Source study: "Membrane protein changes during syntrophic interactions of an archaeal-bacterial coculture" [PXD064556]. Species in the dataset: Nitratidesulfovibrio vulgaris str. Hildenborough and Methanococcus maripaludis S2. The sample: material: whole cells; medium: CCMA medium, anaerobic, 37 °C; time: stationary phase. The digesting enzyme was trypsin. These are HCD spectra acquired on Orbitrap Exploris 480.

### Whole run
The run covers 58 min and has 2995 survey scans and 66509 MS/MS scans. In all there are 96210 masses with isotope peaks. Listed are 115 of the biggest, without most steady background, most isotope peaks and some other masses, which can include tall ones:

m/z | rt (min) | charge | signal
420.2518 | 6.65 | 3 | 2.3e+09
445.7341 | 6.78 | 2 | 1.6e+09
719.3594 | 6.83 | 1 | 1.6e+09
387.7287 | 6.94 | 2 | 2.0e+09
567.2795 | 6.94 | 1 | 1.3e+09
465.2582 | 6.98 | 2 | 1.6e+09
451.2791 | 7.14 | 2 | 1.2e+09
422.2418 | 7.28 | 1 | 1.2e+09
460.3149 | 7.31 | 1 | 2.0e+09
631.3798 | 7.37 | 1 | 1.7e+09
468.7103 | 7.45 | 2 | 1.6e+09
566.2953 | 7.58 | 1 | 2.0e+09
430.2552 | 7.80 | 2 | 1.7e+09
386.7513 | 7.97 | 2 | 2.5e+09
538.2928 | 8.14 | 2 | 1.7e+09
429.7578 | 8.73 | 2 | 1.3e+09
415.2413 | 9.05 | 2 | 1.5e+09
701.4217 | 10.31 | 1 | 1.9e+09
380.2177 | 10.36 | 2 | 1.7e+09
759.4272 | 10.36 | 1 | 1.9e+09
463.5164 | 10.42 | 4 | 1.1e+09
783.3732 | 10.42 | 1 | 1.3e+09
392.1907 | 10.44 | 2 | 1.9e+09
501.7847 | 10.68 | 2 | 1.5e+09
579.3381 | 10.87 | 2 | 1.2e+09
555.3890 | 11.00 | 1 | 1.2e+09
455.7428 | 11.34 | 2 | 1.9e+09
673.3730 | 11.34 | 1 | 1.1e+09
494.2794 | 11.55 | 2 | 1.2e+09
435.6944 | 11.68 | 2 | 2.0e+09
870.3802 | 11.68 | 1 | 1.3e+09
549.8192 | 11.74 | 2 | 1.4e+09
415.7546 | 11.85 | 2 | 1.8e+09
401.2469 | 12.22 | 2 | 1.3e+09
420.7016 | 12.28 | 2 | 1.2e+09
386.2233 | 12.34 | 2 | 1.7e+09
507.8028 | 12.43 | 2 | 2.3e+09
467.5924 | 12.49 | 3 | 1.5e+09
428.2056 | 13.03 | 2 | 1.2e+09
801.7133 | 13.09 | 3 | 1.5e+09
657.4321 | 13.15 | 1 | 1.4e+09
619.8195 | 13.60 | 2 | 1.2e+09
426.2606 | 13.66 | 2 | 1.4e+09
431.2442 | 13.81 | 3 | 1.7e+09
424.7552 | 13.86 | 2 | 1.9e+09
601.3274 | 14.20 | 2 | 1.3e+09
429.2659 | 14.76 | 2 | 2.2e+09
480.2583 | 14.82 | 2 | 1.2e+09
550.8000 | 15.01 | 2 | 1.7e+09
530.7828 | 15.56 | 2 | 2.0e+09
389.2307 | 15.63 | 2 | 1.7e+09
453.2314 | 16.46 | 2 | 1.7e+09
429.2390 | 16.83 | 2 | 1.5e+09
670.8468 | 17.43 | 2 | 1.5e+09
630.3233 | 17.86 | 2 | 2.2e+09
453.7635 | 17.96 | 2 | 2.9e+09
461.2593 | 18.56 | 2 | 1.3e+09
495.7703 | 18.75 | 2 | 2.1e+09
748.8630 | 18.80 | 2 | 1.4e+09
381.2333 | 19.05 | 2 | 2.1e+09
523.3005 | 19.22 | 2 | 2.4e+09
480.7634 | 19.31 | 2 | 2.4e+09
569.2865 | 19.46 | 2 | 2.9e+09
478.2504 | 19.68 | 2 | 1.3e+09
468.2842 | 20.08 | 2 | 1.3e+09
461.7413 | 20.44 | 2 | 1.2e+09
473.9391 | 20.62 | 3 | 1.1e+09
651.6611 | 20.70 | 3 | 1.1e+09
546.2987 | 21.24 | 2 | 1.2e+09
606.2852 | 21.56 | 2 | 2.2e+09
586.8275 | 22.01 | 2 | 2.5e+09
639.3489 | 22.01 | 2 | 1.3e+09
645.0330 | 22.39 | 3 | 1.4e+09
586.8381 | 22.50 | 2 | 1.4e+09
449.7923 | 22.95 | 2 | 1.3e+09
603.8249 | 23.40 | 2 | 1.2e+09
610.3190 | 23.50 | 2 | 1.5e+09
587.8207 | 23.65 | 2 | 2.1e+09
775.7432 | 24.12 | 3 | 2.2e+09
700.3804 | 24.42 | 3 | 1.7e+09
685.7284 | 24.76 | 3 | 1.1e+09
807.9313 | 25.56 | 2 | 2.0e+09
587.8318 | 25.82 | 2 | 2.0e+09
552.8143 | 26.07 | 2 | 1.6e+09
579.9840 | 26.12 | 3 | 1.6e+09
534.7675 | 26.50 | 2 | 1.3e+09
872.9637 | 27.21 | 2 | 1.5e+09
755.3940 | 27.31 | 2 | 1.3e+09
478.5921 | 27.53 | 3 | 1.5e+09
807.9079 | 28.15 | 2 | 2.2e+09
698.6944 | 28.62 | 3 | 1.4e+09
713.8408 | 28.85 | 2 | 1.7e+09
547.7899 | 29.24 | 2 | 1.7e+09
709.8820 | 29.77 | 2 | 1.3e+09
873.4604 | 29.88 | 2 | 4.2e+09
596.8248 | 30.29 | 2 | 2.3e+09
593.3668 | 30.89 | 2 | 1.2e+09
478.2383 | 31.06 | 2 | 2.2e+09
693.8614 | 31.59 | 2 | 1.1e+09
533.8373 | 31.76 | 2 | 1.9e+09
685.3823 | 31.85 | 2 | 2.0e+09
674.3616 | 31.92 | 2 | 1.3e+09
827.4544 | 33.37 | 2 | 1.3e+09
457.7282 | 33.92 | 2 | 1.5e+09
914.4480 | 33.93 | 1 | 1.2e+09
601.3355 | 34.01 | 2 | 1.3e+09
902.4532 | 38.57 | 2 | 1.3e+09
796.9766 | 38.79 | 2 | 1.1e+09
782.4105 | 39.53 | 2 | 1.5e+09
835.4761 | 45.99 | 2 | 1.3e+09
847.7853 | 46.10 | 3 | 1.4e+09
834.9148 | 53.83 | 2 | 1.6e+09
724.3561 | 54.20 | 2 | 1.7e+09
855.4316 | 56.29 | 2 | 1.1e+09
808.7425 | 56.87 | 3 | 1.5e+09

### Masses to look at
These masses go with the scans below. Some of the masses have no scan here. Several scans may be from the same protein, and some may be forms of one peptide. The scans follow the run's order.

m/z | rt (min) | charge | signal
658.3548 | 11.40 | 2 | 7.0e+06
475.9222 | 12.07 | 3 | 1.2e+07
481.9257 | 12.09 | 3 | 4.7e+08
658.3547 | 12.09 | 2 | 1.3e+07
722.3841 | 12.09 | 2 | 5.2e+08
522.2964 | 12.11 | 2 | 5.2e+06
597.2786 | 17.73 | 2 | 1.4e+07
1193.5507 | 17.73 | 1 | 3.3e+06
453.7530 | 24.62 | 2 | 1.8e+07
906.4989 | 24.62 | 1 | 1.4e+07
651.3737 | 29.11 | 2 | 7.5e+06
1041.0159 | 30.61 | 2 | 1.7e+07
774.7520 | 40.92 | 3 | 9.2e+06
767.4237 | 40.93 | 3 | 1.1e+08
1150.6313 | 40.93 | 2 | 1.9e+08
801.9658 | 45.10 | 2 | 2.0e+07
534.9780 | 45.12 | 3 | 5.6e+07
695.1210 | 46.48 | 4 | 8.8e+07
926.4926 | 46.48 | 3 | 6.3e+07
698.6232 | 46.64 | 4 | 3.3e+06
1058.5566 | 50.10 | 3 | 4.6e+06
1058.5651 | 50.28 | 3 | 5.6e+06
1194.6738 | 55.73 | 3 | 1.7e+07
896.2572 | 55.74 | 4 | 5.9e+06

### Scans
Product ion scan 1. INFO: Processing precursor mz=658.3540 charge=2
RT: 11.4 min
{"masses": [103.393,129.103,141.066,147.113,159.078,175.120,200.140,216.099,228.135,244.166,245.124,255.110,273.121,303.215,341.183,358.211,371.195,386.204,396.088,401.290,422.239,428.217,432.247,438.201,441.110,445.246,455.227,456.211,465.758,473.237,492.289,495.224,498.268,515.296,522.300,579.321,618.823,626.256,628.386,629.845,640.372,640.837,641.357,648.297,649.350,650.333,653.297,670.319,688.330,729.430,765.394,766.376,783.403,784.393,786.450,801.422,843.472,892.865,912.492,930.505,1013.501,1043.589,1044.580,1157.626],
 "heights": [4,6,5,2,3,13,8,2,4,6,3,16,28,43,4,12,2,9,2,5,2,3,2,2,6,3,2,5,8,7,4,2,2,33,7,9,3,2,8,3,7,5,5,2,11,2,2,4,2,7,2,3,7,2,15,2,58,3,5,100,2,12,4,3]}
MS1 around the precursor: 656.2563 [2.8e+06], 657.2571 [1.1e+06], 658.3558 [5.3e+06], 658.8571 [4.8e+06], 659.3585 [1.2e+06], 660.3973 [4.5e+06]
Marked peaks:
ion	m/z
y1	175.120
y2	303.215
y4	515.296
y5	628.386
y6	729.430
y7	786.450
y8	843.472
y8++	422.239
y9	930.505
y9++	465.758
y10	1043.589
y10++	522.300
y11	1157.626
y11++	579.321
y12++	629.845
b2	159.078
b3	273.121
b4	386.204
b5	473.237
b8	688.330
b9	801.422
b11	1013.501
y4-NH3	498.268
y9-H2O	912.492
b2-H2O	141.066
b3-H2O	255.110
b5-H2O	455.227
b5-NH3	456.211
b8-H2O	670.319
b9-H2O	783.403
b9-NH3	784.393
a3	245.124
a4	358.211
p-H2O++	649.350
int NL-CO	200.140
int TN	216.099
int NL	228.135
int PDK	341.183
Best candidate: GTNLSGGTIPDKR
Match probability: 0.99
Source protein: Glycolate oxidase, subunit GlcD (glcD, Q726S9, Nitratidesulfovibrio vulgaris)

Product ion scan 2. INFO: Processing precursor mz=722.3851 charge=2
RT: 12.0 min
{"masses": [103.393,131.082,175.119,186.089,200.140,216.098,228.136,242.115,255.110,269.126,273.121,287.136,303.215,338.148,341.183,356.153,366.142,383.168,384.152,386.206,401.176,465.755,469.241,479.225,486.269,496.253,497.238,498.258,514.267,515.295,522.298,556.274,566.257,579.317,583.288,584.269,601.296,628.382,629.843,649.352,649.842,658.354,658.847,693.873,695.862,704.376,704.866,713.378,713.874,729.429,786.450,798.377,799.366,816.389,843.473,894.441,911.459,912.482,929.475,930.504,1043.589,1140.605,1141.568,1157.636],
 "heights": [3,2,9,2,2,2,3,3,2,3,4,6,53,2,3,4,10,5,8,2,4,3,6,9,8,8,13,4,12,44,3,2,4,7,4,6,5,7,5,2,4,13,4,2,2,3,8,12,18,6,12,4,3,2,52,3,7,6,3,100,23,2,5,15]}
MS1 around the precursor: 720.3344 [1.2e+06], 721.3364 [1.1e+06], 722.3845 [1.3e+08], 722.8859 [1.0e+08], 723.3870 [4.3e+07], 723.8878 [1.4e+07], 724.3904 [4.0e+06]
Against scan 1, this peptide measures about 128.06 Da heavier. Recurring here: that scan's y8, y9, y9++, y10, y10++, y11, y11++ and y12++. Shifted by that mass: scan 1's b2 to 287.136 (b4 here), b3 to 401.176 (b5 here), b4 to 514.267 (b6 here), b5 to 601.296 (b7 here), b8 to 816.389 (b10 here).
Marked peaks:
ion	m/z
y1	175.119
y2	303.215
y4	515.295
y5	628.382
y6	729.429
y7	786.450
y8	843.473
y9	930.504
y9++	465.755
y10	1043.589
y10++	522.298
y11	1157.636
y11++	579.317
y12++	629.843
y13++	658.354
y14++	693.873
b3	186.089
b4	287.136
b5	401.176
b6	514.267
b7	601.296
b10	816.389
b11	929.475
y11-NH3	1140.605
y13-H2O++	649.352
y13-NH3++	649.842
b4-H2O	269.126
b5-H2O	383.168
b5-NH3	384.152
b6-H2O	496.253
b6-NH3	497.238
b7-H2O	583.288
b7-NH3	584.269
b10-H2O	798.377
b10-NH3	799.366
b11-H2O	911.459
a6	486.269
p-H2O++	713.378
p-NH3++	713.874
int NL-CO	200.140
int TN	216.098
int NL	228.136
int GTN-H2O	255.110
int GTN	273.121
int PDK	341.183
int GTNL	386.206
Best candidate: GAGTNLSGGTIPDKR
Match probability: 0.99
Source protein: Glycolate oxidase, subunit GlcD (glcD, Q726S9, Nitratidesulfovibrio vulgaris)

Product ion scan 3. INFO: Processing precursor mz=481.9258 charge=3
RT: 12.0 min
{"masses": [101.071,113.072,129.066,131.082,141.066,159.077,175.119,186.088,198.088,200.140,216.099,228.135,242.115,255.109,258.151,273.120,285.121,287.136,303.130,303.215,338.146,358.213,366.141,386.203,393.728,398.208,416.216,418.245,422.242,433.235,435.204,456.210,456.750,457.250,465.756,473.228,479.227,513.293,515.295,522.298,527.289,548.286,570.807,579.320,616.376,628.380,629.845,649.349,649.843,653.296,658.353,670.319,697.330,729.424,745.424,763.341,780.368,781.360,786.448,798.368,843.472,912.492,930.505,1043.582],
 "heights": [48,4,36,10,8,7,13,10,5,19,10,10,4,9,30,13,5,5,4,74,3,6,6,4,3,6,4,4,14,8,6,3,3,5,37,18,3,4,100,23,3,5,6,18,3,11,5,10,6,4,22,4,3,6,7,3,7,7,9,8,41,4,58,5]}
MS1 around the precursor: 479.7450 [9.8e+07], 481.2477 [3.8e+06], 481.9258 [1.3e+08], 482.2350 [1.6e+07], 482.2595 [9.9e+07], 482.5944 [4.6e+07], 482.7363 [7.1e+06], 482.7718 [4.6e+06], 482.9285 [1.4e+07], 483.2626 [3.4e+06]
Same neutral mass as scan 2, in a different charge state and at about the same time. The peaks in common include scan 2's y8, y9, y9++, y10, y10++, y11++, y12++ and y13++.
Marked peaks:
ion	m/z
y1	175.119
y2	303.215
y3	418.245
y4	515.295
y4++	258.151
y5	628.380
y6	729.424
y7	786.448
y7++	393.728
y8	843.472
y8++	422.242
y9	930.505
y9++	465.756
y10	1043.582
y10++	522.298
y11++	579.320
y12++	629.845
y13++	658.353
b2	129.066
b3	186.088
b4	287.136
y9-H2O	912.492
y9-H2O++	456.750
y10-H2O++	513.293
y11-NH3++	570.807
y13-H2O++	649.349
y13-NH3++	649.843
b9-H2O	697.330
a2	101.071
int GT-CO	131.082
int GT-H2O	141.066
int GT	159.077
int TN-H2O	198.088
int NL-CO	200.140
int TN	216.099
int NL	228.135
int GTN-H2O	255.109
int GTN	273.120
int SGGT	303.130
int GTNL	386.203
int TNLS	416.216
Best candidate: GAGTNLSGGTIPDKR
Match probability: 0.99
Source protein: Glycolate oxidase, subunit GlcD (glcD, Q726S9, Nitratidesulfovibrio vulgaris)

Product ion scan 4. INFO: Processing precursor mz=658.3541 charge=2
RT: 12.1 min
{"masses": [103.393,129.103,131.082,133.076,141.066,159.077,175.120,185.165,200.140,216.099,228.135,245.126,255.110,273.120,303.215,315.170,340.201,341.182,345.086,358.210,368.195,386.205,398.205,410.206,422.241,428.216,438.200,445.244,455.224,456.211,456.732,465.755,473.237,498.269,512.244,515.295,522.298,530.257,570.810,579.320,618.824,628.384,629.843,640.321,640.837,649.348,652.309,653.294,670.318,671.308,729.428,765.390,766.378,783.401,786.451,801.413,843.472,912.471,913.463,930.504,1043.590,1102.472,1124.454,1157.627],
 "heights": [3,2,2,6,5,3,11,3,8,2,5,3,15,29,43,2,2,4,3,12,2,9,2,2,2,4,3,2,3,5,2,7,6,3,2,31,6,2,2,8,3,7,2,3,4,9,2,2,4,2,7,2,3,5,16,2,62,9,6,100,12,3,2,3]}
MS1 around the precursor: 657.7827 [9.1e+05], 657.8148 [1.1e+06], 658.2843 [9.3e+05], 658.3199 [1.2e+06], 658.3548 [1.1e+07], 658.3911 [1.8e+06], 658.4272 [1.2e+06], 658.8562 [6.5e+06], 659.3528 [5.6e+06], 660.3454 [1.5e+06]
The same precursor as scan 1. Recurring here: that scan's y8++, y9, y9++, y10, y10++, y11, y11++ and y12++.
Marked peaks:
ion	m/z
y1	175.120
y2	303.215
y4	515.295
y5	628.384
y6	729.428
y7	786.451
y8	843.472
y8++	422.241
y9	930.504
y9++	465.755
y10	1043.590
y10++	522.298
y11	1157.627
y11++	579.320
y12++	629.843
b2	159.077
b3	273.120
b4	386.205
b5	473.237
b6	530.257
b9	801.413
y4-NH3	498.269
y11-NH3++	570.810
b2-H2O	141.066
b3-H2O	255.110
b4-H2O	368.195
b5-H2O	455.224
b5-NH3	456.211
b6-H2O	512.244
b8-H2O	670.318
b8-NH3	671.308
b9-H2O	783.401
a2	131.082
a3	245.126
a4	358.210
a5	445.244
p-H2O++	649.348
int NL-CO	200.140
int TN	216.099
int NL	228.135
int NLS	315.170
int PDK	341.182
Best candidate: GTNLSGGTIPDKR
Match probability: 0.99
Source protein: Glycolate oxidase, subunit GlcD (glcD, Q726S9, Nitratidesulfovibrio vulgaris)

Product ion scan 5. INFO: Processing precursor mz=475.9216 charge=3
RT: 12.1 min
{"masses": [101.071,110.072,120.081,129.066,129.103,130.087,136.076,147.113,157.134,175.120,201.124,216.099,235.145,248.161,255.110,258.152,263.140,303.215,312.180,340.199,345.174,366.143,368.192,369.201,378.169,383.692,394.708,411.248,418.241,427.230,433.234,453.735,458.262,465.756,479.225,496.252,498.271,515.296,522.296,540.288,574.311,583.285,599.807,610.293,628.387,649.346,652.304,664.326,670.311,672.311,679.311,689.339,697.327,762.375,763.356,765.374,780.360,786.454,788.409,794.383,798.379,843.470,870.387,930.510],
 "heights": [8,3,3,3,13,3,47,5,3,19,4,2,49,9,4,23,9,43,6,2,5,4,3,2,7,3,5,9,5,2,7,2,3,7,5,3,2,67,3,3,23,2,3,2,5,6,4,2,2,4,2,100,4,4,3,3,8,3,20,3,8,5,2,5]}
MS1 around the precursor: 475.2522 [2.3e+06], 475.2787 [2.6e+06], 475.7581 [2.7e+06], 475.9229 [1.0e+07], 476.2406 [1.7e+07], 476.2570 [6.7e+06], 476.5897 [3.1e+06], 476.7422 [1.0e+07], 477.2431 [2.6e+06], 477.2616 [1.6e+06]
Compared with scan 3, the neutral mass is about 18.01 Da lighter. The peaks in common include that scan's y4, y4++, y5, y7, y8, y9, y9++ and y10++. Moved by the same mass, divided by the ion's charge: scan 3's y13++ to 649.346.
Marked peaks:
ion	m/z
y1	175.120
y2	303.215
y3	418.241
y4	515.296
y4++	258.152
y5	628.387
y7	786.454
y8	843.470
y9	930.510
y9++	465.756
y10++	522.296
y13++	649.346
y13+++	433.234
b2	129.066
b6	496.252
b7	583.285
b9	697.327
b10	798.379
y4-NH3	498.271
b5-NH3	366.143
b6-NH3	479.225
b9-H2O	679.311
b10-H2O	780.360
a2	101.071
int GGT	216.099
int GT(-h2o)N	255.110
int GT(-h2o)NL	368.192
Best candidate: GAGT(-h2o)NLSGGTIPDKR
Match probability: 0.85
Could also be: none of these 0.15
Source protein: Glycolate oxidase, subunit GlcD (glcD, Q726S9, Nitratidesulfovibrio vulgaris)

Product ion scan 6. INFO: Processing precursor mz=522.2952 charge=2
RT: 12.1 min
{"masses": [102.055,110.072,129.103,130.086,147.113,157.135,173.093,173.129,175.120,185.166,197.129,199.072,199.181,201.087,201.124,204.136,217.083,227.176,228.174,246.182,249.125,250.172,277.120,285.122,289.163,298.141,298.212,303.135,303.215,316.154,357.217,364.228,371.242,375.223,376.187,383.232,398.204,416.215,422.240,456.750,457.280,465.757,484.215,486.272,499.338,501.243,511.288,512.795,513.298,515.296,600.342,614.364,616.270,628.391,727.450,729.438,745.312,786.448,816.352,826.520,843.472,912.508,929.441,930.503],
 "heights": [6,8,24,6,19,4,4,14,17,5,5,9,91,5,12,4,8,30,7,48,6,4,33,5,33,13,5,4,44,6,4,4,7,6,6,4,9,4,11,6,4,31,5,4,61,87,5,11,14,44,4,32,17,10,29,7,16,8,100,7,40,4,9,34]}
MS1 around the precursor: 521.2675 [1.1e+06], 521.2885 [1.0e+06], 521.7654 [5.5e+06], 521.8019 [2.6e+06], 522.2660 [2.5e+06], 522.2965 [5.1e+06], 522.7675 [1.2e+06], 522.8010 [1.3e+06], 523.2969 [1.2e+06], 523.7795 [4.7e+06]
Against scan 1, the neutral mass is about 272.12 Da lighter. The peaks in common include that scan's y1, y2, y4, y7, y8, y8++, y9 and y9++. Moved by the same mass: that scan's b5 to 201.124 (b2 here), b8 to 416.215 (b5 here).
Marked peaks:
ion	m/z
y1	175.120
y2	303.215
y4	515.296
y7	786.448
y8	843.472
y8++	422.240
y9	930.503
y9++	465.757
b2	201.124
b5	416.215
y9-H2O++	456.750
b5-H2O	398.204
b6-H2O	511.288
a2	173.129
p-H2O++	513.298
Best candidate: LSGGTIPDKR
Match probability: 0.99
Source protein: Glycolate oxidase, subunit GlcD (glcD, Q726S9, Nitratidesulfovibrio vulgaris)

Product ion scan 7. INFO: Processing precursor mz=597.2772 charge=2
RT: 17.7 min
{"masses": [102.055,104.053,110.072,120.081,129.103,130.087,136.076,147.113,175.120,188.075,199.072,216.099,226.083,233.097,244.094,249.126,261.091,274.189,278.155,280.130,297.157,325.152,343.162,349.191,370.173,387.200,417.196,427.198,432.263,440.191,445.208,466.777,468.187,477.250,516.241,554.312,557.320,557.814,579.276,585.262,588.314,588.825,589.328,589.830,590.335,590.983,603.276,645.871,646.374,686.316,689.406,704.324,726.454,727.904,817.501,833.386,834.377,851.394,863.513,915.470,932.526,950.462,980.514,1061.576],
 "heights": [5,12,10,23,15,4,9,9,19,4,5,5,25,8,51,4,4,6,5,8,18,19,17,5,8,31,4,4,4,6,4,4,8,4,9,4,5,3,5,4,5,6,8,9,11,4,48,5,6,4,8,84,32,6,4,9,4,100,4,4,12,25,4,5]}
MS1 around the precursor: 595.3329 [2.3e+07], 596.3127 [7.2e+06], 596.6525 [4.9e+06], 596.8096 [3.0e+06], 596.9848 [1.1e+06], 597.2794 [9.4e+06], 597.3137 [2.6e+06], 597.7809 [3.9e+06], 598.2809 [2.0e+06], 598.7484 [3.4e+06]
Marked peaks:
ion	m/z
y1	175.120
y3	387.200
y4	516.241
y5	603.276
y6	704.324
y7	851.394
y8	950.462
b2	244.094
b3	343.162
y3-NH3	370.173
y5-H2O	585.262
y6-H2O	686.316
y7-H2O	833.386
y7-H2O++	417.196
b2-H2O	226.083
b3-H2O	325.152
a1	102.055
a2	216.099
int FT	249.126
immonium F	120.081
Best candidate: ENVFTSEPDR
Match probability: 0.99
Source protein: Glycolate oxidase, subunit GlcD (glcD, Q726S9, Nitratidesulfovibrio vulgaris)

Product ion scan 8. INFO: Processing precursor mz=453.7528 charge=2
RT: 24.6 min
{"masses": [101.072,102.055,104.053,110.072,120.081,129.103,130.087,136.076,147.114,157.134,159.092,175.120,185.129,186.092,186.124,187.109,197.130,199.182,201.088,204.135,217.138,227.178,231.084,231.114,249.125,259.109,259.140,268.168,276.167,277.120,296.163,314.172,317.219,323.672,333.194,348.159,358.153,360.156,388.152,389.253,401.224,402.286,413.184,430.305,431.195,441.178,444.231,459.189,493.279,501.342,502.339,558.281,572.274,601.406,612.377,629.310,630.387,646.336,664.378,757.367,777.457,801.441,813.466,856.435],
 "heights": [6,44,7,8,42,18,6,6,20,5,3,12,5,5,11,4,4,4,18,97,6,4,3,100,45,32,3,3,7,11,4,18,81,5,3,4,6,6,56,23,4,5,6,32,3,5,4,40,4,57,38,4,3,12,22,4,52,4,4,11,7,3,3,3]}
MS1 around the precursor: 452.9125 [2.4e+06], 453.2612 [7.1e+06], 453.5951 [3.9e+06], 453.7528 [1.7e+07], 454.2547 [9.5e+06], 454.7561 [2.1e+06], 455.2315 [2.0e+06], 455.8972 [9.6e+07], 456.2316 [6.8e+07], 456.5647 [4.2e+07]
Marked peaks:
ion	m/z
y1	147.114
y2	204.135
y3	317.219
y4	430.305
y5	501.342
y6	630.387
y7	777.457
b2	277.120
y1-H2O	129.103
y1-NH3	130.087
y2-H2O	186.124
y2-NH3	187.109
y6-H2O	612.377
b2-H2O	259.109
b3-H2O	388.152
b4-H2O	459.189
b5-H2O	572.274
a1	102.055
a2	249.125
int AI-CO	157.134
int AI	185.129
int II-CO	199.182
int EA	201.088
int II	227.178
int EAI-H2O	296.163
int EAI	314.172
int FEA	348.159
immonium F	120.081
Best candidate: EFEAIIGK
Match probability: 0.99
Source protein: Glycolate oxidase, subunit GlcD (glcD, Q726S9, Nitratidesulfovibrio vulgaris)

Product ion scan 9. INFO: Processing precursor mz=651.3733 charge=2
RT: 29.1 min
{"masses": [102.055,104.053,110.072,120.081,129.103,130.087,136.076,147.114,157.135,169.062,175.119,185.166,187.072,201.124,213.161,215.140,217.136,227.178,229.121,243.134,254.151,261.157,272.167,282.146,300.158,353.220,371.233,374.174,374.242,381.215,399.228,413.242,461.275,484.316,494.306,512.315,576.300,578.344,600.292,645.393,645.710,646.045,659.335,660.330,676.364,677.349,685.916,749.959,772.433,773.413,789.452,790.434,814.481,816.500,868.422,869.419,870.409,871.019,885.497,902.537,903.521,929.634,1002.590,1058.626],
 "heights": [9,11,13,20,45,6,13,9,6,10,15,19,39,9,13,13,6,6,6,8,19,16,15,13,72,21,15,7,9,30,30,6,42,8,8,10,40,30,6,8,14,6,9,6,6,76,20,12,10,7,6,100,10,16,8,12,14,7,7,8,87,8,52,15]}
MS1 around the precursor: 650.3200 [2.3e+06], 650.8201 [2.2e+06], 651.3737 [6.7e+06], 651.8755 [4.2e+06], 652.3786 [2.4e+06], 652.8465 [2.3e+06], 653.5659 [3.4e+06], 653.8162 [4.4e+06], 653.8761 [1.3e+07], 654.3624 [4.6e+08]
Marked peaks:
ion	m/z
y1	147.114
y2	261.157
y3	374.242
y4	461.275
y5	576.300
y6	677.349
y7	790.434
y8	903.521
y9	1002.590
b2	187.072
b3	300.158
b4	399.228
b5	512.315
y1-H2O	129.103
y1-NH3	130.087
y6-H2O	659.335
y6-NH3	660.330
y7-H2O	772.433
y7-NH3	773.413
y11-NH3++	578.344
b2-H2O	169.062
b3-H2O	282.146
b4-H2O	381.215
b5-H2O	494.306
a1	102.055
a4	371.233
a5	484.316
int IV-CO	185.166
int SL	201.124
int IV	213.161
int LT	215.140
int IL	227.178
Best candidate: EGIVILTN(deam)SLNK
Match probability: 0.99
Source protein: Glycolate oxidase, subunit GlcD (glcD, Q726S9, Nitratidesulfovibrio vulgaris)

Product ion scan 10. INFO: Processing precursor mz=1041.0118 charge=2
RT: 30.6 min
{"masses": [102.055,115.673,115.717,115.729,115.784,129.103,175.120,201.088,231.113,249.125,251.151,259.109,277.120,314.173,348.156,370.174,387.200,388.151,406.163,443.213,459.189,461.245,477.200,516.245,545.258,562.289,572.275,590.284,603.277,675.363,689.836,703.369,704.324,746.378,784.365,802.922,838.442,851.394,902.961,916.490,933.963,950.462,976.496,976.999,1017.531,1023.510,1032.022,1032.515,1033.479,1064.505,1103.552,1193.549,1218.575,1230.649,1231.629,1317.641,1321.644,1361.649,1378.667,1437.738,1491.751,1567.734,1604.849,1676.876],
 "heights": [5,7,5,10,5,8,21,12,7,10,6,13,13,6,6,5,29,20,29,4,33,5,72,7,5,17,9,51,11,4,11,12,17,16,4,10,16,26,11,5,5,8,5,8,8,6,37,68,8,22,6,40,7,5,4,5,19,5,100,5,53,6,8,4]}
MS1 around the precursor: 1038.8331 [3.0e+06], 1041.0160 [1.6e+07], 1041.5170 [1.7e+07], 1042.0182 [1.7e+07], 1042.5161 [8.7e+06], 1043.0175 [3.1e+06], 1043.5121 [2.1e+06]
Against scan 7, the neutral mass is about 887.47 Da heavier. The peaks in common include scan 7's y1, y3, y4, y5, y6, y7 and y8. Moved by the same mass: that scan's b3 to 1230.649 (b11 here).
Marked peaks:
ion	m/z
y1	175.120
y3	387.200
y4	516.245
y5	603.277
y6	704.324
y7	851.394
y8	950.462
y9	1064.505
y10	1193.549
y11	1321.644
y12	1378.667
y12++	689.836
y13	1491.751
y13++	746.378
y14	1604.849
y14++	802.922
y15++	838.442
y16++	902.961
y17++	976.496
b2	277.120
b3	406.163
b4	477.200
b5	590.284
b6	703.369
b9	1017.531
b11	1230.649
y3-NH3	370.174
y12-NH3	1361.649
b2-H2O	259.109
b3-H2O	388.151
b4-H2O	459.189
b5-H2O	572.275
a1	102.055
a2	249.125
a5	562.289
p-H2O++	1032.022
int EA	201.088
int EAI	314.173
int FEA	348.156
int FEAI	461.245
y17++ isotope	976.999
p-H2O++ isotope	1032.515
Best candidate: EFEAIIGKENVFTSEPDR
Match probability: 0.90
Source protein: Glycolate oxidase, subunit GlcD (glcD, Q726S9, Nitratidesulfovibrio vulgaris)

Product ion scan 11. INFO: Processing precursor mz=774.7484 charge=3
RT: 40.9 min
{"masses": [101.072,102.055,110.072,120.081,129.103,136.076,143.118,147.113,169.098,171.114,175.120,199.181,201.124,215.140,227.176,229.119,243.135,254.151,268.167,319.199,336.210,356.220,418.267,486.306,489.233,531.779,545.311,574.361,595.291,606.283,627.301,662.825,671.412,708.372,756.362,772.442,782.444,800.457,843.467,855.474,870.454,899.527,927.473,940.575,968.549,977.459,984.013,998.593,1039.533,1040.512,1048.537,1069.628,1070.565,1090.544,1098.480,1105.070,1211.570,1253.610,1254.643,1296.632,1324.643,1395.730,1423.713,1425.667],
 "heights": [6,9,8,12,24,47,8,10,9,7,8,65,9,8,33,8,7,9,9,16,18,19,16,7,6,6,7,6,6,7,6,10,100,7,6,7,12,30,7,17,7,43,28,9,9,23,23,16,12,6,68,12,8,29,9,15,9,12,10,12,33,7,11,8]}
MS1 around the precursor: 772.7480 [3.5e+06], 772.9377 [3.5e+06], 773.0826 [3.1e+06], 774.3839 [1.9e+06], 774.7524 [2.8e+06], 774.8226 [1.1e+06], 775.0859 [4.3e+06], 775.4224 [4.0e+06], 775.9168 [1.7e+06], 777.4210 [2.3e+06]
Marked peaks:
ion	m/z
y1	147.113
y3	319.199
y4	418.267
y6	574.361
y7	671.412
y7++	336.210
y8	800.457
y9	899.527
y10	998.593
y11	1069.628
y16++	870.454
y17++	927.473
y18++	984.013
y19++	1048.537
y20++	1105.070
b2	227.176
b3	356.220
b8	977.459
b9	1090.544
b10	1253.610
b11	1324.643
b12	1423.713
y1-H2O	129.103
y2-NH3	201.124
y8-H2O	782.444
y19-H2O++	1039.533
a2	199.181
int AV-CO	143.118
int AV	171.114
int IE-CO	215.140
int VE	229.119
int IE	243.135
int PGV	254.151
immonium Q	101.072
immonium E	102.055
immonium Y	136.076
Best candidate: IIEINEQDLYAVVEPGVVTAK with a sodium ion in place of a proton (+21.982 Da) (unlocalised)
Match probability: 0.90
Source protein: Glycolate oxidase, subunit GlcD (glcD, Q726S9, Nitratidesulfovibrio vulgaris)

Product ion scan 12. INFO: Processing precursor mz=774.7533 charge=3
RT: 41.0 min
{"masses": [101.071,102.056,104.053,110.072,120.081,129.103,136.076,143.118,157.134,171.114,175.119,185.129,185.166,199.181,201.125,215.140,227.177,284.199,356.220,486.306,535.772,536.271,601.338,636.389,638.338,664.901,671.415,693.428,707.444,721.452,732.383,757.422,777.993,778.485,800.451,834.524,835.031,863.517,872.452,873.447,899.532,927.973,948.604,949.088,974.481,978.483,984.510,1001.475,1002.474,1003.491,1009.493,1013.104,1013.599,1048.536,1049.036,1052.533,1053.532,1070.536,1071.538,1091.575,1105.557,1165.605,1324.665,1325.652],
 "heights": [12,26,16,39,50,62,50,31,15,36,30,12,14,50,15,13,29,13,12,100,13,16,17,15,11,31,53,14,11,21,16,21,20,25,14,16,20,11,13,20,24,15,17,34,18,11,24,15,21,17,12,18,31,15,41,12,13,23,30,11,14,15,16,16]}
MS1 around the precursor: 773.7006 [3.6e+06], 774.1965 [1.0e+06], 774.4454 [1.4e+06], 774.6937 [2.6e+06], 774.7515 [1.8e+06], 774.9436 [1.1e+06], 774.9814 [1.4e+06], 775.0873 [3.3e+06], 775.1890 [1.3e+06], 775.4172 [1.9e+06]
Marked peaks:
ion	m/z
y7	671.415
y8	800.451
y9	899.532
y19++	1048.536
b2	227.177
b3	356.220
b11	1324.665
y1-H2O	129.103
y2-NH3	201.125
a2	199.181
immonium Q	101.071
immonium E	102.056
immonium Y	136.076
Best candidate: IIEINEQDLYAVVEPGVVTAK plus a sodium ion in place of a proton (+21.982 Da), site not determined
Match probability: 0.40
Could also be: none of these 0.60
Source protein: Glycolate oxidase, subunit GlcD (glcD, Q726S9, Nitratidesulfovibrio vulgaris), if the peptide is right

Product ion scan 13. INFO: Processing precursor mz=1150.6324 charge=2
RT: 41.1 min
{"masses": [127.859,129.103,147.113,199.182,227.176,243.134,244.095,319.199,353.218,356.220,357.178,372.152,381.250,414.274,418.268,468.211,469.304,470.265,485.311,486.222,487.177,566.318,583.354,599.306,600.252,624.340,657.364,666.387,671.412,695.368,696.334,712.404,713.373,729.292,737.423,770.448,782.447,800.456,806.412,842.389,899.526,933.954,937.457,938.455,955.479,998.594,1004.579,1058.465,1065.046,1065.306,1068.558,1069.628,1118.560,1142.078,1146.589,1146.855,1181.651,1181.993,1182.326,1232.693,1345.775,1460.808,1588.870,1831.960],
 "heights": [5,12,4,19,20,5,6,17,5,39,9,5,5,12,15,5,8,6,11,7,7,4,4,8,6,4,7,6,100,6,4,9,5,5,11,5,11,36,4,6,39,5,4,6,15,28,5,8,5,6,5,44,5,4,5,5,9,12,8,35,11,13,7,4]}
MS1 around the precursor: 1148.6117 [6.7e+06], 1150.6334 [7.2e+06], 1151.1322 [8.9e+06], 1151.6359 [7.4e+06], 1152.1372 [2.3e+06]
Relative to scan 11, this peptide measures about 21.97 Da lighter. Recurring here: scan 11's y1, y3, y4, y7, y8, y9, y10 and y11. Shifted by that mass: scan 11's b8 to 955.479, b9 to 1068.558.
Marked peaks:
ion	m/z
y1	147.113
y3	319.199
y4	418.268
y7	671.412
y8	800.456
y9	899.526
y10	998.594
y11	1069.628
y12	1232.693
y13	1345.775
y14	1460.808
y15	1588.870
y17	1831.960
b2	227.176
b3	356.220
b4	469.304
b5	583.354
b8	955.479
b9	1068.558
y1-H2O	129.103
y8-H2O	782.447
b5-NH3	566.318
b6-NH3	695.368
b8-NH3	938.455
a2	199.182
int IE	243.134
int NE	244.095
int PGVV	353.218
int EIN	357.178
int NEQ	372.152
int IEIN	470.265
int EINE	486.222
int NEQD	487.177
Best candidate: IIEINEQDLYAVVEPGVVTAK
Match probability: 0.99
Source protein: Glycolate oxidase, subunit GlcD (glcD, Q726S9, Nitratidesulfovibrio vulgaris)

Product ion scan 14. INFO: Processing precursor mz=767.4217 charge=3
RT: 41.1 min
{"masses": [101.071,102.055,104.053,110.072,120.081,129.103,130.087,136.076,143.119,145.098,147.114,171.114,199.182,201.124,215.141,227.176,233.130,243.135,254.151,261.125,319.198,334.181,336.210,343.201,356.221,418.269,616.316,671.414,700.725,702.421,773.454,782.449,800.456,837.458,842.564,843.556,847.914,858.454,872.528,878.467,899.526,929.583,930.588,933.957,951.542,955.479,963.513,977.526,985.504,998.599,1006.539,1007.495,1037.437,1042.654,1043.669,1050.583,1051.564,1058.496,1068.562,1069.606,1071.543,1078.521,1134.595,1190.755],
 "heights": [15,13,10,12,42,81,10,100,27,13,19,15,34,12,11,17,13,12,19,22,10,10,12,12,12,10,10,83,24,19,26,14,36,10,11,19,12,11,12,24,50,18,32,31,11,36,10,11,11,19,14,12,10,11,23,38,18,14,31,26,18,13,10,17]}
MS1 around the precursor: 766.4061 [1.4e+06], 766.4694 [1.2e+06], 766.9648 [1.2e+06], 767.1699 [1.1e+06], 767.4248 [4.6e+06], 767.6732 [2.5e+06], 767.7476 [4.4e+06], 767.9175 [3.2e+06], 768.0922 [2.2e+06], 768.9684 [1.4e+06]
The same neutral mass as scan 13, in a different charge state and at about the same time. The peaks in common include that scan's b9, y1, y3, y4, y7, y8, y9 and y10.
Marked peaks:
ion	m/z
y1	147.114
y3	319.198
y4	418.269
y7	671.414
y7++	336.210
y8	800.456
y9	899.526
y10	998.599
b2	227.176
b3	356.221
b8	955.479
b9	1068.562
y1-H2O	129.103
y1-NH3	130.087
y2-NH3	201.124
y8-H2O	782.449
a2	199.182
int PGV	254.151
int YAV	334.181
immonium Q	101.071
immonium E	102.055
immonium Y	136.076
Best candidate: IIEINEQDLYAVVEPGVVTAK
Match probability: 0.99
Source protein: Glycolate oxidase, subunit GlcD (glcD, Q726S9, Nitratidesulfovibrio vulgaris)

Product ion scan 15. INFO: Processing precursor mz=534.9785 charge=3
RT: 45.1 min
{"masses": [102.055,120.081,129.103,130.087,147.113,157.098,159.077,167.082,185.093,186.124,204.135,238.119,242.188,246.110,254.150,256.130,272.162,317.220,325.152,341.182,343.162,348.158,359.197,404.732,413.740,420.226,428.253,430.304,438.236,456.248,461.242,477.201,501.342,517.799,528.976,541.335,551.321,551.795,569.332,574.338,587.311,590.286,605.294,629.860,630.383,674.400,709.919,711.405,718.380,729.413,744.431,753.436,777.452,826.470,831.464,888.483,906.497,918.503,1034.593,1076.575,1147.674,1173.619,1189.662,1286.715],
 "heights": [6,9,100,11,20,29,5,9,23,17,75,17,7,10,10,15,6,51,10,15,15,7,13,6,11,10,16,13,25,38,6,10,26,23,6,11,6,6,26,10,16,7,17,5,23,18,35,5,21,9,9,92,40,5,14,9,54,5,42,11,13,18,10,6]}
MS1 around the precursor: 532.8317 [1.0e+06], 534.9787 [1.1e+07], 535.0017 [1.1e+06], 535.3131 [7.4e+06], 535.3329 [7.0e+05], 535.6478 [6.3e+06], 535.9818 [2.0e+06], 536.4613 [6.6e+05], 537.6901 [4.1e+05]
Compared with scan 8, the neutral mass is about 696.42 Da heavier. Shared peaks include scan 8's y1, y2, y3, y4, y5, y6 and y7.
Marked peaks:
ion	m/z
y1	147.113
y2	204.135
y3	317.220
y4	430.304
y5	501.342
y6	630.383
y7	777.452
y8	906.497
y9	1034.593
y9++	517.799
y10	1147.674
y10++	574.338
y12++	674.400
y13++	709.919
y14++	753.436
b2	185.093
b3	256.130
b4	343.162
b5	456.248
b6	569.332
b8	826.470
b8++	413.740
b10++	551.795
b11	1173.619
b11++	587.311
b12	1286.715
y1-H2O	129.103
y1-NH3	130.087
y2-H2O	186.124
y8-H2O	888.483
y14-H2O++	744.431
b2-H2O	167.082
b3-H2O	238.119
b4-H2O	325.152
b5-H2O	438.236
b6-H2O	551.321
b8-H2O++	404.732
a2	157.098
a5	428.253
a6	541.335
p-H2O+++	528.976
int SA	159.077
int IK	242.188
int SAS	246.110
int ASL-H2O	254.150
int ASL	272.162
int FEA	348.158
int SASL	359.197
int FEAI	461.242
int EFEA	477.201
immonium E	102.055
immonium F	120.081
Best candidate: PSASLIKEFEAIIGK
Match probability: 0.99
Source protein: Glycolate oxidase, subunit GlcD (glcD, Q726S9, Nitratidesulfovibrio vulgaris)

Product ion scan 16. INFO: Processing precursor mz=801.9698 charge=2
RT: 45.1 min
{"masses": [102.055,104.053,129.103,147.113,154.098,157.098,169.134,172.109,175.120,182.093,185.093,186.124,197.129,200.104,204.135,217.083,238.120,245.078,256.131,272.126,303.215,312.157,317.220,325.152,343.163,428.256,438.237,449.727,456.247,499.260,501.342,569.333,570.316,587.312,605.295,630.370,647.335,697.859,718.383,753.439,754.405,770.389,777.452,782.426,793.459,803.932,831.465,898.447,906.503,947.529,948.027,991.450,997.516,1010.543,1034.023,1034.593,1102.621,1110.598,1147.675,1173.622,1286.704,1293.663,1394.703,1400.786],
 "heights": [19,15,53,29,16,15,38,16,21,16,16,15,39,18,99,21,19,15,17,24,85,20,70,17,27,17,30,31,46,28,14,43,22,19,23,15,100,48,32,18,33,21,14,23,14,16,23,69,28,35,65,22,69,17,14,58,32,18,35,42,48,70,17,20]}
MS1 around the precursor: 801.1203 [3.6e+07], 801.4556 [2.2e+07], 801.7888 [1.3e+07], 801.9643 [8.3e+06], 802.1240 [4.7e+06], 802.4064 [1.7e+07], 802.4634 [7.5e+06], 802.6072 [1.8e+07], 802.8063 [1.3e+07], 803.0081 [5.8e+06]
The same neutral mass as scan 15, at another charge and at about the same time. Recurring here: scan 15's y2, y3, y5, y7, y8, y9, y10 and y14++.
Marked peaks:
ion	m/z
y1	147.113
y2	204.135
y3	317.220
y5	501.342
y7	777.452
y8	906.503
y9	1034.593
y10	1147.675
y14++	753.439
b2	185.093
b3	256.131
b4	343.163
b5	456.247
b6	569.333
b11	1173.622
b11++	587.312
b12	1286.704
y1-H2O	129.103
y2-H2O	186.124
b3-H2O	238.120
b4-H2O	325.152
b5-H2O	438.237
a2	157.098
immonium E	102.055
Best candidate: PSASLIKEFEAIIGK
Match probability: 0.90
Source protein: Glycolate oxidase, subunit GlcD (glcD, Q726S9, Nitratidesulfovibrio vulgaris)
Probable second peptide in the scan: IGHYVEAQVLESIGVDMVDESEVLTPADEVNHIDKR (5+, m/z 802.20): y1 175.120, y2 303.215, b7 770.389, y6 782.426, b8 898.447, b9 997.516, y8 1010.543, b10 1110.598, y11 1293.663, y12 1394.703

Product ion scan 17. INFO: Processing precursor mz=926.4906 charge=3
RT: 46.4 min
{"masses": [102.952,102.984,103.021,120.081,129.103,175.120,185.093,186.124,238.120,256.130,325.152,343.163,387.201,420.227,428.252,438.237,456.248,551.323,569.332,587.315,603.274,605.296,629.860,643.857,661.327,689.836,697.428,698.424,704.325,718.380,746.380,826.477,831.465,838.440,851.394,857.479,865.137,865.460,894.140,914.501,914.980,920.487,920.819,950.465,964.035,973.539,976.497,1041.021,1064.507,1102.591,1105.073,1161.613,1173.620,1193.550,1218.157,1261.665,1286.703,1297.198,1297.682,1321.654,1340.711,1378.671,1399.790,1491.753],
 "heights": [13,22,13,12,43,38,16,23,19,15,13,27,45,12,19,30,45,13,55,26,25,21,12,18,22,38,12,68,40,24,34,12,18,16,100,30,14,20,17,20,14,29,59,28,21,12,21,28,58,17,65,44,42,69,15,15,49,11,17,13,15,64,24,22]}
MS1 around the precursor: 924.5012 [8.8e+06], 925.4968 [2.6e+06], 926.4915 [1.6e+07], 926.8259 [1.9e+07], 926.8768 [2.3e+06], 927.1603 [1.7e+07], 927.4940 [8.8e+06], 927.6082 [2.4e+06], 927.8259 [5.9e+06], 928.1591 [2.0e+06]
Compared with scan 10, the neutral mass is about 696.44 Da heavier. Recurring here: scan 10's y10, y11, y12, y12++, y13, y13++, y15++ and y17++. Moved by the same mass: scan 10's b2 to 973.539 (b9 here), b3 to 1102.591 (b10 here), b4 to 1173.620 (b11 here), b5 to 1286.703 (b12 here), b6 to 1399.790 (b13 here).
Marked peaks:
ion	m/z
y1	175.120
y3	387.201
y5	603.274
y6	704.325
y7	851.394
y8	950.465
y9	1064.507
y10	1193.550
y11	1321.654
y11++	661.327
y12	1378.671
y12++	689.836
y13	1491.753
y13++	746.380
y15++	838.440
y17++	976.497
y18++	1041.021
y19++	1105.073
y20++	1161.613
y21++	1218.157
y22++	1261.665
y23++	1297.198
y24++	1340.711
y24+++	894.140
b2	185.093
b3	256.130
b4	343.163
b5	456.248
b6	569.332
b7	697.428
b8	826.477
b9	973.539
b10	1102.591
b11	1173.620
b11++	587.315
b12	1286.703
b12++	643.857
b13	1399.790
b16++	857.479
b17++	914.501
b18++	964.035
b3-H2O	238.120
b4-H2O	325.152
b5-H2O	438.237
b6-H2O	551.323
a5	428.252
p-H2O+++	920.487
p-NH3+++	920.819
int GK	186.124
immonium F	120.081
Best candidate: PSASLIKEFEAIIGKENVFTSEPDR
Match probability: 0.99
Source protein: Glycolate oxidase, subunit GlcD (glcD, Q726S9, Nitratidesulfovibrio vulgaris)

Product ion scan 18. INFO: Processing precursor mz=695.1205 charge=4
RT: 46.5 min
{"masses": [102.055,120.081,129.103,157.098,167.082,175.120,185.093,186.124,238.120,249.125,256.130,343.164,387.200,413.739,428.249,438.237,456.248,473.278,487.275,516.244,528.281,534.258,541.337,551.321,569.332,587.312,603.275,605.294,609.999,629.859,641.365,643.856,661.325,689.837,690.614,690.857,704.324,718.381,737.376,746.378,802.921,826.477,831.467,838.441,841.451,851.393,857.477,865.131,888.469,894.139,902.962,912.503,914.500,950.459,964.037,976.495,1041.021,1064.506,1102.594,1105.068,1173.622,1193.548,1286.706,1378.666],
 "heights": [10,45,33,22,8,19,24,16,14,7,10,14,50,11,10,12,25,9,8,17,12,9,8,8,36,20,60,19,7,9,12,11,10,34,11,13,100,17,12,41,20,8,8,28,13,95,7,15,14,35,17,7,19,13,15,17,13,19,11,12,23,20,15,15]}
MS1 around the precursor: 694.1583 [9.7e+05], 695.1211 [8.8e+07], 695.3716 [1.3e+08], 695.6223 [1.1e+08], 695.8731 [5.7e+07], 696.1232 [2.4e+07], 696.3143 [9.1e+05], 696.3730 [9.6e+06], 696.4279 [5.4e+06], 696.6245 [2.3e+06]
The same neutral mass as scan 17, in a different charge state and at about the same time. Shared peaks include scan 17's y12, y12++, y13++, y15++, y17++, y18++, y19++ and y24+++.
Marked peaks:
ion	m/z
y1	175.120
y3	387.200
y4	516.244
y5	603.275
y6	704.324
y7	851.393
y8	950.459
y9	1064.506
y10	1193.548
y11++	661.325
y12	1378.666
y12++	689.837
y13++	746.378
y14++	802.921
y15++	838.441
y16++	902.962
y17++	976.495
y18++	1041.021
y19++	1105.068
y22+++	841.451
y23+++	865.131
y24+++	894.139
b2	185.093
b3	256.130
b4	343.164
b5	456.248
b6	569.332
b8	826.477
b8++	413.739
b9++	487.275
b11	1173.622
b11++	587.312
b12	1286.706
b12++	643.856
b16++	857.477
b17++	914.500
b17+++	609.999
b18++	964.037
y13-H2O++	737.376
b2-H2O	167.082
b3-H2O	238.120
b5-H2O	438.237
b6-H2O	551.321
a2	157.098
a5	428.249
a6	541.337
p-H2O++++	690.614
p-NH3++++	690.857
int GK	186.124
int FT	249.125
int KEFE	534.258
immonium E	102.055
immonium F	120.081
Best candidate: PSASLIKEFEAIIGKENVFTSEPDR
Match probability: 0.99
Source protein: Glycolate oxidase, subunit GlcD (glcD, Q726S9, Nitratidesulfovibrio vulgaris)

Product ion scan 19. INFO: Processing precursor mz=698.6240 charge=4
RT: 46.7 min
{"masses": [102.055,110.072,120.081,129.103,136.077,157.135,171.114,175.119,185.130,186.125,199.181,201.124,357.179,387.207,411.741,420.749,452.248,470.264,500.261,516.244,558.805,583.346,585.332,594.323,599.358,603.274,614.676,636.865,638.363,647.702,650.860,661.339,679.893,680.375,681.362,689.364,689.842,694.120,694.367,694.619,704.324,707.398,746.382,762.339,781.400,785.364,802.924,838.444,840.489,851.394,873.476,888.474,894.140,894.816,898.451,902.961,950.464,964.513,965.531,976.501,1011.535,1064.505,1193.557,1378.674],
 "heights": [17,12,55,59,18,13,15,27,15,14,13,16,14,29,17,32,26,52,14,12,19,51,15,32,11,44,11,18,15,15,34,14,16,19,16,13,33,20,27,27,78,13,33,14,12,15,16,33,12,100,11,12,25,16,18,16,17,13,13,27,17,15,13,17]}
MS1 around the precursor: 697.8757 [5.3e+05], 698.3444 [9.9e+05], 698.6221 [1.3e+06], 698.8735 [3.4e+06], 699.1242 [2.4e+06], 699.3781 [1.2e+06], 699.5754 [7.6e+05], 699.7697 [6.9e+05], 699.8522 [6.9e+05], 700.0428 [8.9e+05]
Marked peaks: nothing assigned
Best candidate: none found

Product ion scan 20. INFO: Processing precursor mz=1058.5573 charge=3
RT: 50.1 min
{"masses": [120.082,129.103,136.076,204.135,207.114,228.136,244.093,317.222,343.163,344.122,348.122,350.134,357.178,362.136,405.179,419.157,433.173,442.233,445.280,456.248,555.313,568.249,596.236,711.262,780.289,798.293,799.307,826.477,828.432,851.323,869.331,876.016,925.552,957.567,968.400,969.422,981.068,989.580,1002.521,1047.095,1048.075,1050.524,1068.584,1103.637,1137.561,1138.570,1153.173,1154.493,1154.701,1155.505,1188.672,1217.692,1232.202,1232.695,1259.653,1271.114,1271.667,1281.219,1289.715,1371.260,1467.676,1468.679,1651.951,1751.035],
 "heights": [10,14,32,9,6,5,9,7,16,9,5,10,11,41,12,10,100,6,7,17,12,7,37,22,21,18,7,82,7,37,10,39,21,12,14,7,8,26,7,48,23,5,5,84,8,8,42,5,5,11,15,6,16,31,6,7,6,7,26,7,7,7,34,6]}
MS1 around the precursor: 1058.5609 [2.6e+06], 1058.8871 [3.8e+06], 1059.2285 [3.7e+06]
Marked peaks:
ion	m/z
y2	204.135
y3	317.222
y4	445.280
y9	1002.521
y15	1651.951
y15++	826.477
y16	1751.035
y16++	876.016
y17++	925.552
y18++	989.580
y19++	1047.095
y20++	1103.637
y21++	1153.173
y22++	1188.672
y23++	1232.202
y24++	1289.715
y25++	1371.260
b3	362.136
b4	433.173
b5	596.236
b6	711.262
b7	798.293
b8	869.331
b9	968.400
y1-H2O	129.103
y18-NH3++	981.068
y24-NH3++	1281.219
b3-H2O	344.122
b7-H2O	780.289
b8-H2O	851.323
a4	405.179
int QV	228.136
int DQ	244.093
int DQV	343.163
int AYD	350.134
int LDQ	357.178
int DQVV	442.233
int VLDQ	456.248
immonium Y	136.076
y23++ isotope	1232.695
Best candidate: (pyro)-QSYAYDSAVLDQVVPALVLRPTETEQLGK
Match probability: 0.99
Source protein: Glycolate oxidase, subunit GlcD (glcD, Q726S9, Nitratidesulfovibrio vulgaris)

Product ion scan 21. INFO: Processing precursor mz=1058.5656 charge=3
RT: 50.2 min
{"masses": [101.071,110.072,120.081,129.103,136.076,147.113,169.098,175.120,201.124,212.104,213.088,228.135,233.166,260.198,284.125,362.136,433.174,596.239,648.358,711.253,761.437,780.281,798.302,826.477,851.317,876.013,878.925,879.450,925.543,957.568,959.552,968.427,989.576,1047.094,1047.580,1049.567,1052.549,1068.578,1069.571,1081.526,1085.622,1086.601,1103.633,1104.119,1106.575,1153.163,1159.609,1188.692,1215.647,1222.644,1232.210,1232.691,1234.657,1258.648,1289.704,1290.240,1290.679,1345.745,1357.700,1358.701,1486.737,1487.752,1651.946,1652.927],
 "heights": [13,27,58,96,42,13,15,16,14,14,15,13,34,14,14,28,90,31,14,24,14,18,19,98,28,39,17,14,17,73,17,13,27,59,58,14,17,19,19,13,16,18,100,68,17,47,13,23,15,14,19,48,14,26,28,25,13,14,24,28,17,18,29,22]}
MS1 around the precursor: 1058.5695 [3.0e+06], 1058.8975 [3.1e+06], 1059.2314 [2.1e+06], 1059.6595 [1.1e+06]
The same precursor as scan 20 and at about the same time. Recurring here: that scan's y17++, y18++, y19++, y20++, y21++, y22++, y23++ and y24++.
Marked peaks:
ion	m/z
y1	147.113
y15	1651.946
y15++	826.477
y16++	876.013
y17++	925.543
y18++	989.576
y19++	1047.094
y20++	1103.633
y21++	1153.163
y22++	1188.692
y23++	1232.210
y24++	1289.704
b3	362.136
b4	433.174
b5	596.239
b6	711.253
b7	798.302
y1-H2O	129.103
b7-H2O	780.281
b8-H2O	851.317
p-H2O+++	1052.549
int QV	228.135
immonium Q	101.071
immonium Y	136.076
Best candidate: (pyro)-QSYAYDSAVLDQVVPALVLRPTETEQLGK
Match probability: 0.90
Source protein: Glycolate oxidase, subunit GlcD (glcD, Q726S9, Nitratidesulfovibrio vulgaris)
Probable second peptide in the scan: APLLFMAHYDVVEGPDALFQPVLSDSVLK (3+, m/z 1057.90): b2 169.098, y2 260.198, y6 648.358, y9 957.568, y10 1085.622, y11 1232.691, b12 1357.700

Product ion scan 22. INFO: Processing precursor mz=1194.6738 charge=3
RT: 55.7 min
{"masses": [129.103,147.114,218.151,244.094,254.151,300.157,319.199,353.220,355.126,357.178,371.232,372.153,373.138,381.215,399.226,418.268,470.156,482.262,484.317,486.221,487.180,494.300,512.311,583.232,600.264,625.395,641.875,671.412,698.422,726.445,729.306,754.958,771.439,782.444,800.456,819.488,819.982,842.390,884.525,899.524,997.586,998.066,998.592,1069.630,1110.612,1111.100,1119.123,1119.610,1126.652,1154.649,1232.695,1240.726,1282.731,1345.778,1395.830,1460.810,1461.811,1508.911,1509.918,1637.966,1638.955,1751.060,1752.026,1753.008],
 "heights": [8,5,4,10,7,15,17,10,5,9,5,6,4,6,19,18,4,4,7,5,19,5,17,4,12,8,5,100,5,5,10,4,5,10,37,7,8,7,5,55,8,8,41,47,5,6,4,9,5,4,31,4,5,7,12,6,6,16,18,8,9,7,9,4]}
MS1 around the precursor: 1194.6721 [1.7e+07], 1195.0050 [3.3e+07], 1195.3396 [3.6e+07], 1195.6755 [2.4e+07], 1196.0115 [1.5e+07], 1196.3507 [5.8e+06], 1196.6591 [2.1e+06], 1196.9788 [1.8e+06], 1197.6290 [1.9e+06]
Compared with scan 13, this peptide measures about 1281.75 Da heavier. Recurring here: scan 13's y7, y8, y9, y10, y11, y12, y13 and y14. Moved by the same mass: that scan's b2 to 1508.911 (b14 here), b3 to 1637.966 (b15 here).
Marked peaks:
ion	m/z
y1	147.114
y2	218.151
y3	319.199
y4	418.268
y7	671.412
y8	800.456
y9	899.524
y10	998.592
y11	1069.630
y12	1232.695
y13	1345.778
y14	1460.810
b3	300.157
b4	399.226
b5	512.311
b6	625.395
b7	726.445
b11	1154.649
b12++	641.875
b13	1395.830
b13++	698.422
b14	1508.911
b14++	754.958
b15	1637.966
b15++	819.488
y1-H2O	129.103
y8-H2O	782.444
b4-H2O	381.215
b5-H2O	494.300
a4	371.232
a5	484.317
a11	1126.652
int NE	244.094
int PGV	254.151
int PGVV	353.220
int EQD-H2O	355.126
int EIN	357.178
int NEQ	372.153
int EQD	373.138
int EINE	486.221
int NEQD	487.180
y14 isotope	1461.811
b14 isotope	1509.918
b15 isotope	1638.955
Best candidate: EGIVILTNSLNKIIEINEQDLYAVVEPGVVTAK
Match probability: 0.99
Source protein: Glycolate oxidase, subunit GlcD (glcD, Q726S9, Nitratidesulfovibrio vulgaris)

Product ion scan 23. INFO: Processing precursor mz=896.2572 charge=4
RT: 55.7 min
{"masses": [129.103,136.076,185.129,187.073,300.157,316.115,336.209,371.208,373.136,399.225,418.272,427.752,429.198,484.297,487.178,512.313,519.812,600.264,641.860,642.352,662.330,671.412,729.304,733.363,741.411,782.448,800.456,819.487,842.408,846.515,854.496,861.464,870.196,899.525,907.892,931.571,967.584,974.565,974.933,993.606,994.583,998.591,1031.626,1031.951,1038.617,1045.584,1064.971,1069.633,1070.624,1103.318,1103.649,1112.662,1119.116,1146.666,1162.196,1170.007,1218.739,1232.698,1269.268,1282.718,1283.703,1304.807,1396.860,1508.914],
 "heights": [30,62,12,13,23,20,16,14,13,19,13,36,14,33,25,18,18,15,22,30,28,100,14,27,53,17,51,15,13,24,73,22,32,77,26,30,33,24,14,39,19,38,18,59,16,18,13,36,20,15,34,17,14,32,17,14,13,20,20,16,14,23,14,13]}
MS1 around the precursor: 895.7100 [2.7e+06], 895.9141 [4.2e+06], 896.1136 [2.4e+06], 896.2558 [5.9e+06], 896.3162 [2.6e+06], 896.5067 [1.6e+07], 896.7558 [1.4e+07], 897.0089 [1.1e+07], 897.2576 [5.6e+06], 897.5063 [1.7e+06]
The same neutral mass as scan 22, in a different charge state and at about the same time. Recurring here: that scan's b15++, y4, y7, y8, y9, y10, y11 and y12.
Marked peaks:
ion	m/z
y4	418.272
y7	671.412
y7++	336.209
y8	800.456
y9	899.525
y10	998.591
y11	1069.633
y12	1232.698
b2	187.073
b3	300.157
b4	399.225
b5	512.313
b14	1508.914
b15++	819.487
b20++	1119.116
y1-H2O	129.103
y8-H2O	782.448
b23-H2O++	1283.703
int EQD	373.136
int NEQD	487.178
immonium Y	136.076
Best candidate: EGIVILTNSLNKIIEINEQDLYAVVEPGVVTAK
Match probability: 0.90
Source protein: Glycolate oxidase, subunit GlcD (glcD, Q726S9, Nitratidesulfovibrio vulgaris)

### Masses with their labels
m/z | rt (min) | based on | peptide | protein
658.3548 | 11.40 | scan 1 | GTNLSGGTIPDKR | glcD
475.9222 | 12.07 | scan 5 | GAGT(-h2o)NLSGGTIPDKR | glcD
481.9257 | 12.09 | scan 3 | GAGTNLSGGTIPDKR | glcD
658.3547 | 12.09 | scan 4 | GTNLSGGTIPDKR | glcD
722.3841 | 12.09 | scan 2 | GAGTNLSGGTIPDKR | glcD
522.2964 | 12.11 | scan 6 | LSGGTIPDKR | glcD
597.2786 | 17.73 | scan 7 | ENVFTSEPDR | glcD
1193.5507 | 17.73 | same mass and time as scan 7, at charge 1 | ENVFTSEPDR | glcD
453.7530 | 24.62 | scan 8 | EFEAIIGK | glcD
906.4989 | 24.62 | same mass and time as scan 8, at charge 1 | EFEAIIGK | glcD
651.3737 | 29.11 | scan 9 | EGIVILTN(deam)SLNK | glcD
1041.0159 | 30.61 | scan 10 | EFEAIIGKENVFTSEPDR | glcD
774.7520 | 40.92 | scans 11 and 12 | IIEINEQDLYAVVEPGVVTAK + a sodium ion in place of a proton (+21.982 Da) (site open) | glcD
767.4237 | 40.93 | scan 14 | IIEINEQDLYAVVEPGVVTAK | glcD
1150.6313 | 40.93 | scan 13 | IIEINEQDLYAVVEPGVVTAK | glcD
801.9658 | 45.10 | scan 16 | PSASLIKEFEAIIGK | glcD
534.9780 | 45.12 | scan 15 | PSASLIKEFEAIIGK | glcD
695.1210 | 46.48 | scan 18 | PSASLIKEFEAIIGKENVFTSEPDR | glcD
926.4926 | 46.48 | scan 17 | PSASLIKEFEAIIGKENVFTSEPDR | glcD
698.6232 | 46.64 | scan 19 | unknown | -
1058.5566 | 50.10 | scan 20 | (pyro)-QSYAYDSAVLDQVVPALVLRPTETEQLGK | glcD
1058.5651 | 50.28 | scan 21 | (pyro)-QSYAYDSAVLDQVVPALVLRPTETEQLGK | glcD
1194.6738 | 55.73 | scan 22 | EGIVILTNSLNKIIEINEQDLYAVVEPGVVTAK | glcD
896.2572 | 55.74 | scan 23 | EGIVILTNSLNKIIEINEQDLYAVVEPGVVTAK | glcD

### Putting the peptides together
- Scans 1, 2, 3, 4, 5, 6, 7, 8, 9, 10, 11, 13, 14, 15, 16, 17, 18, 20, 21, 22 and 23: 12 peptides of Glycolate oxidase, subunit GlcD (glcD, Q726S9, Nitratidesulfovibrio vulgaris). These scans cover residues 2-55 and 71-118 of its 461 residues. Scan 12 may belong here too.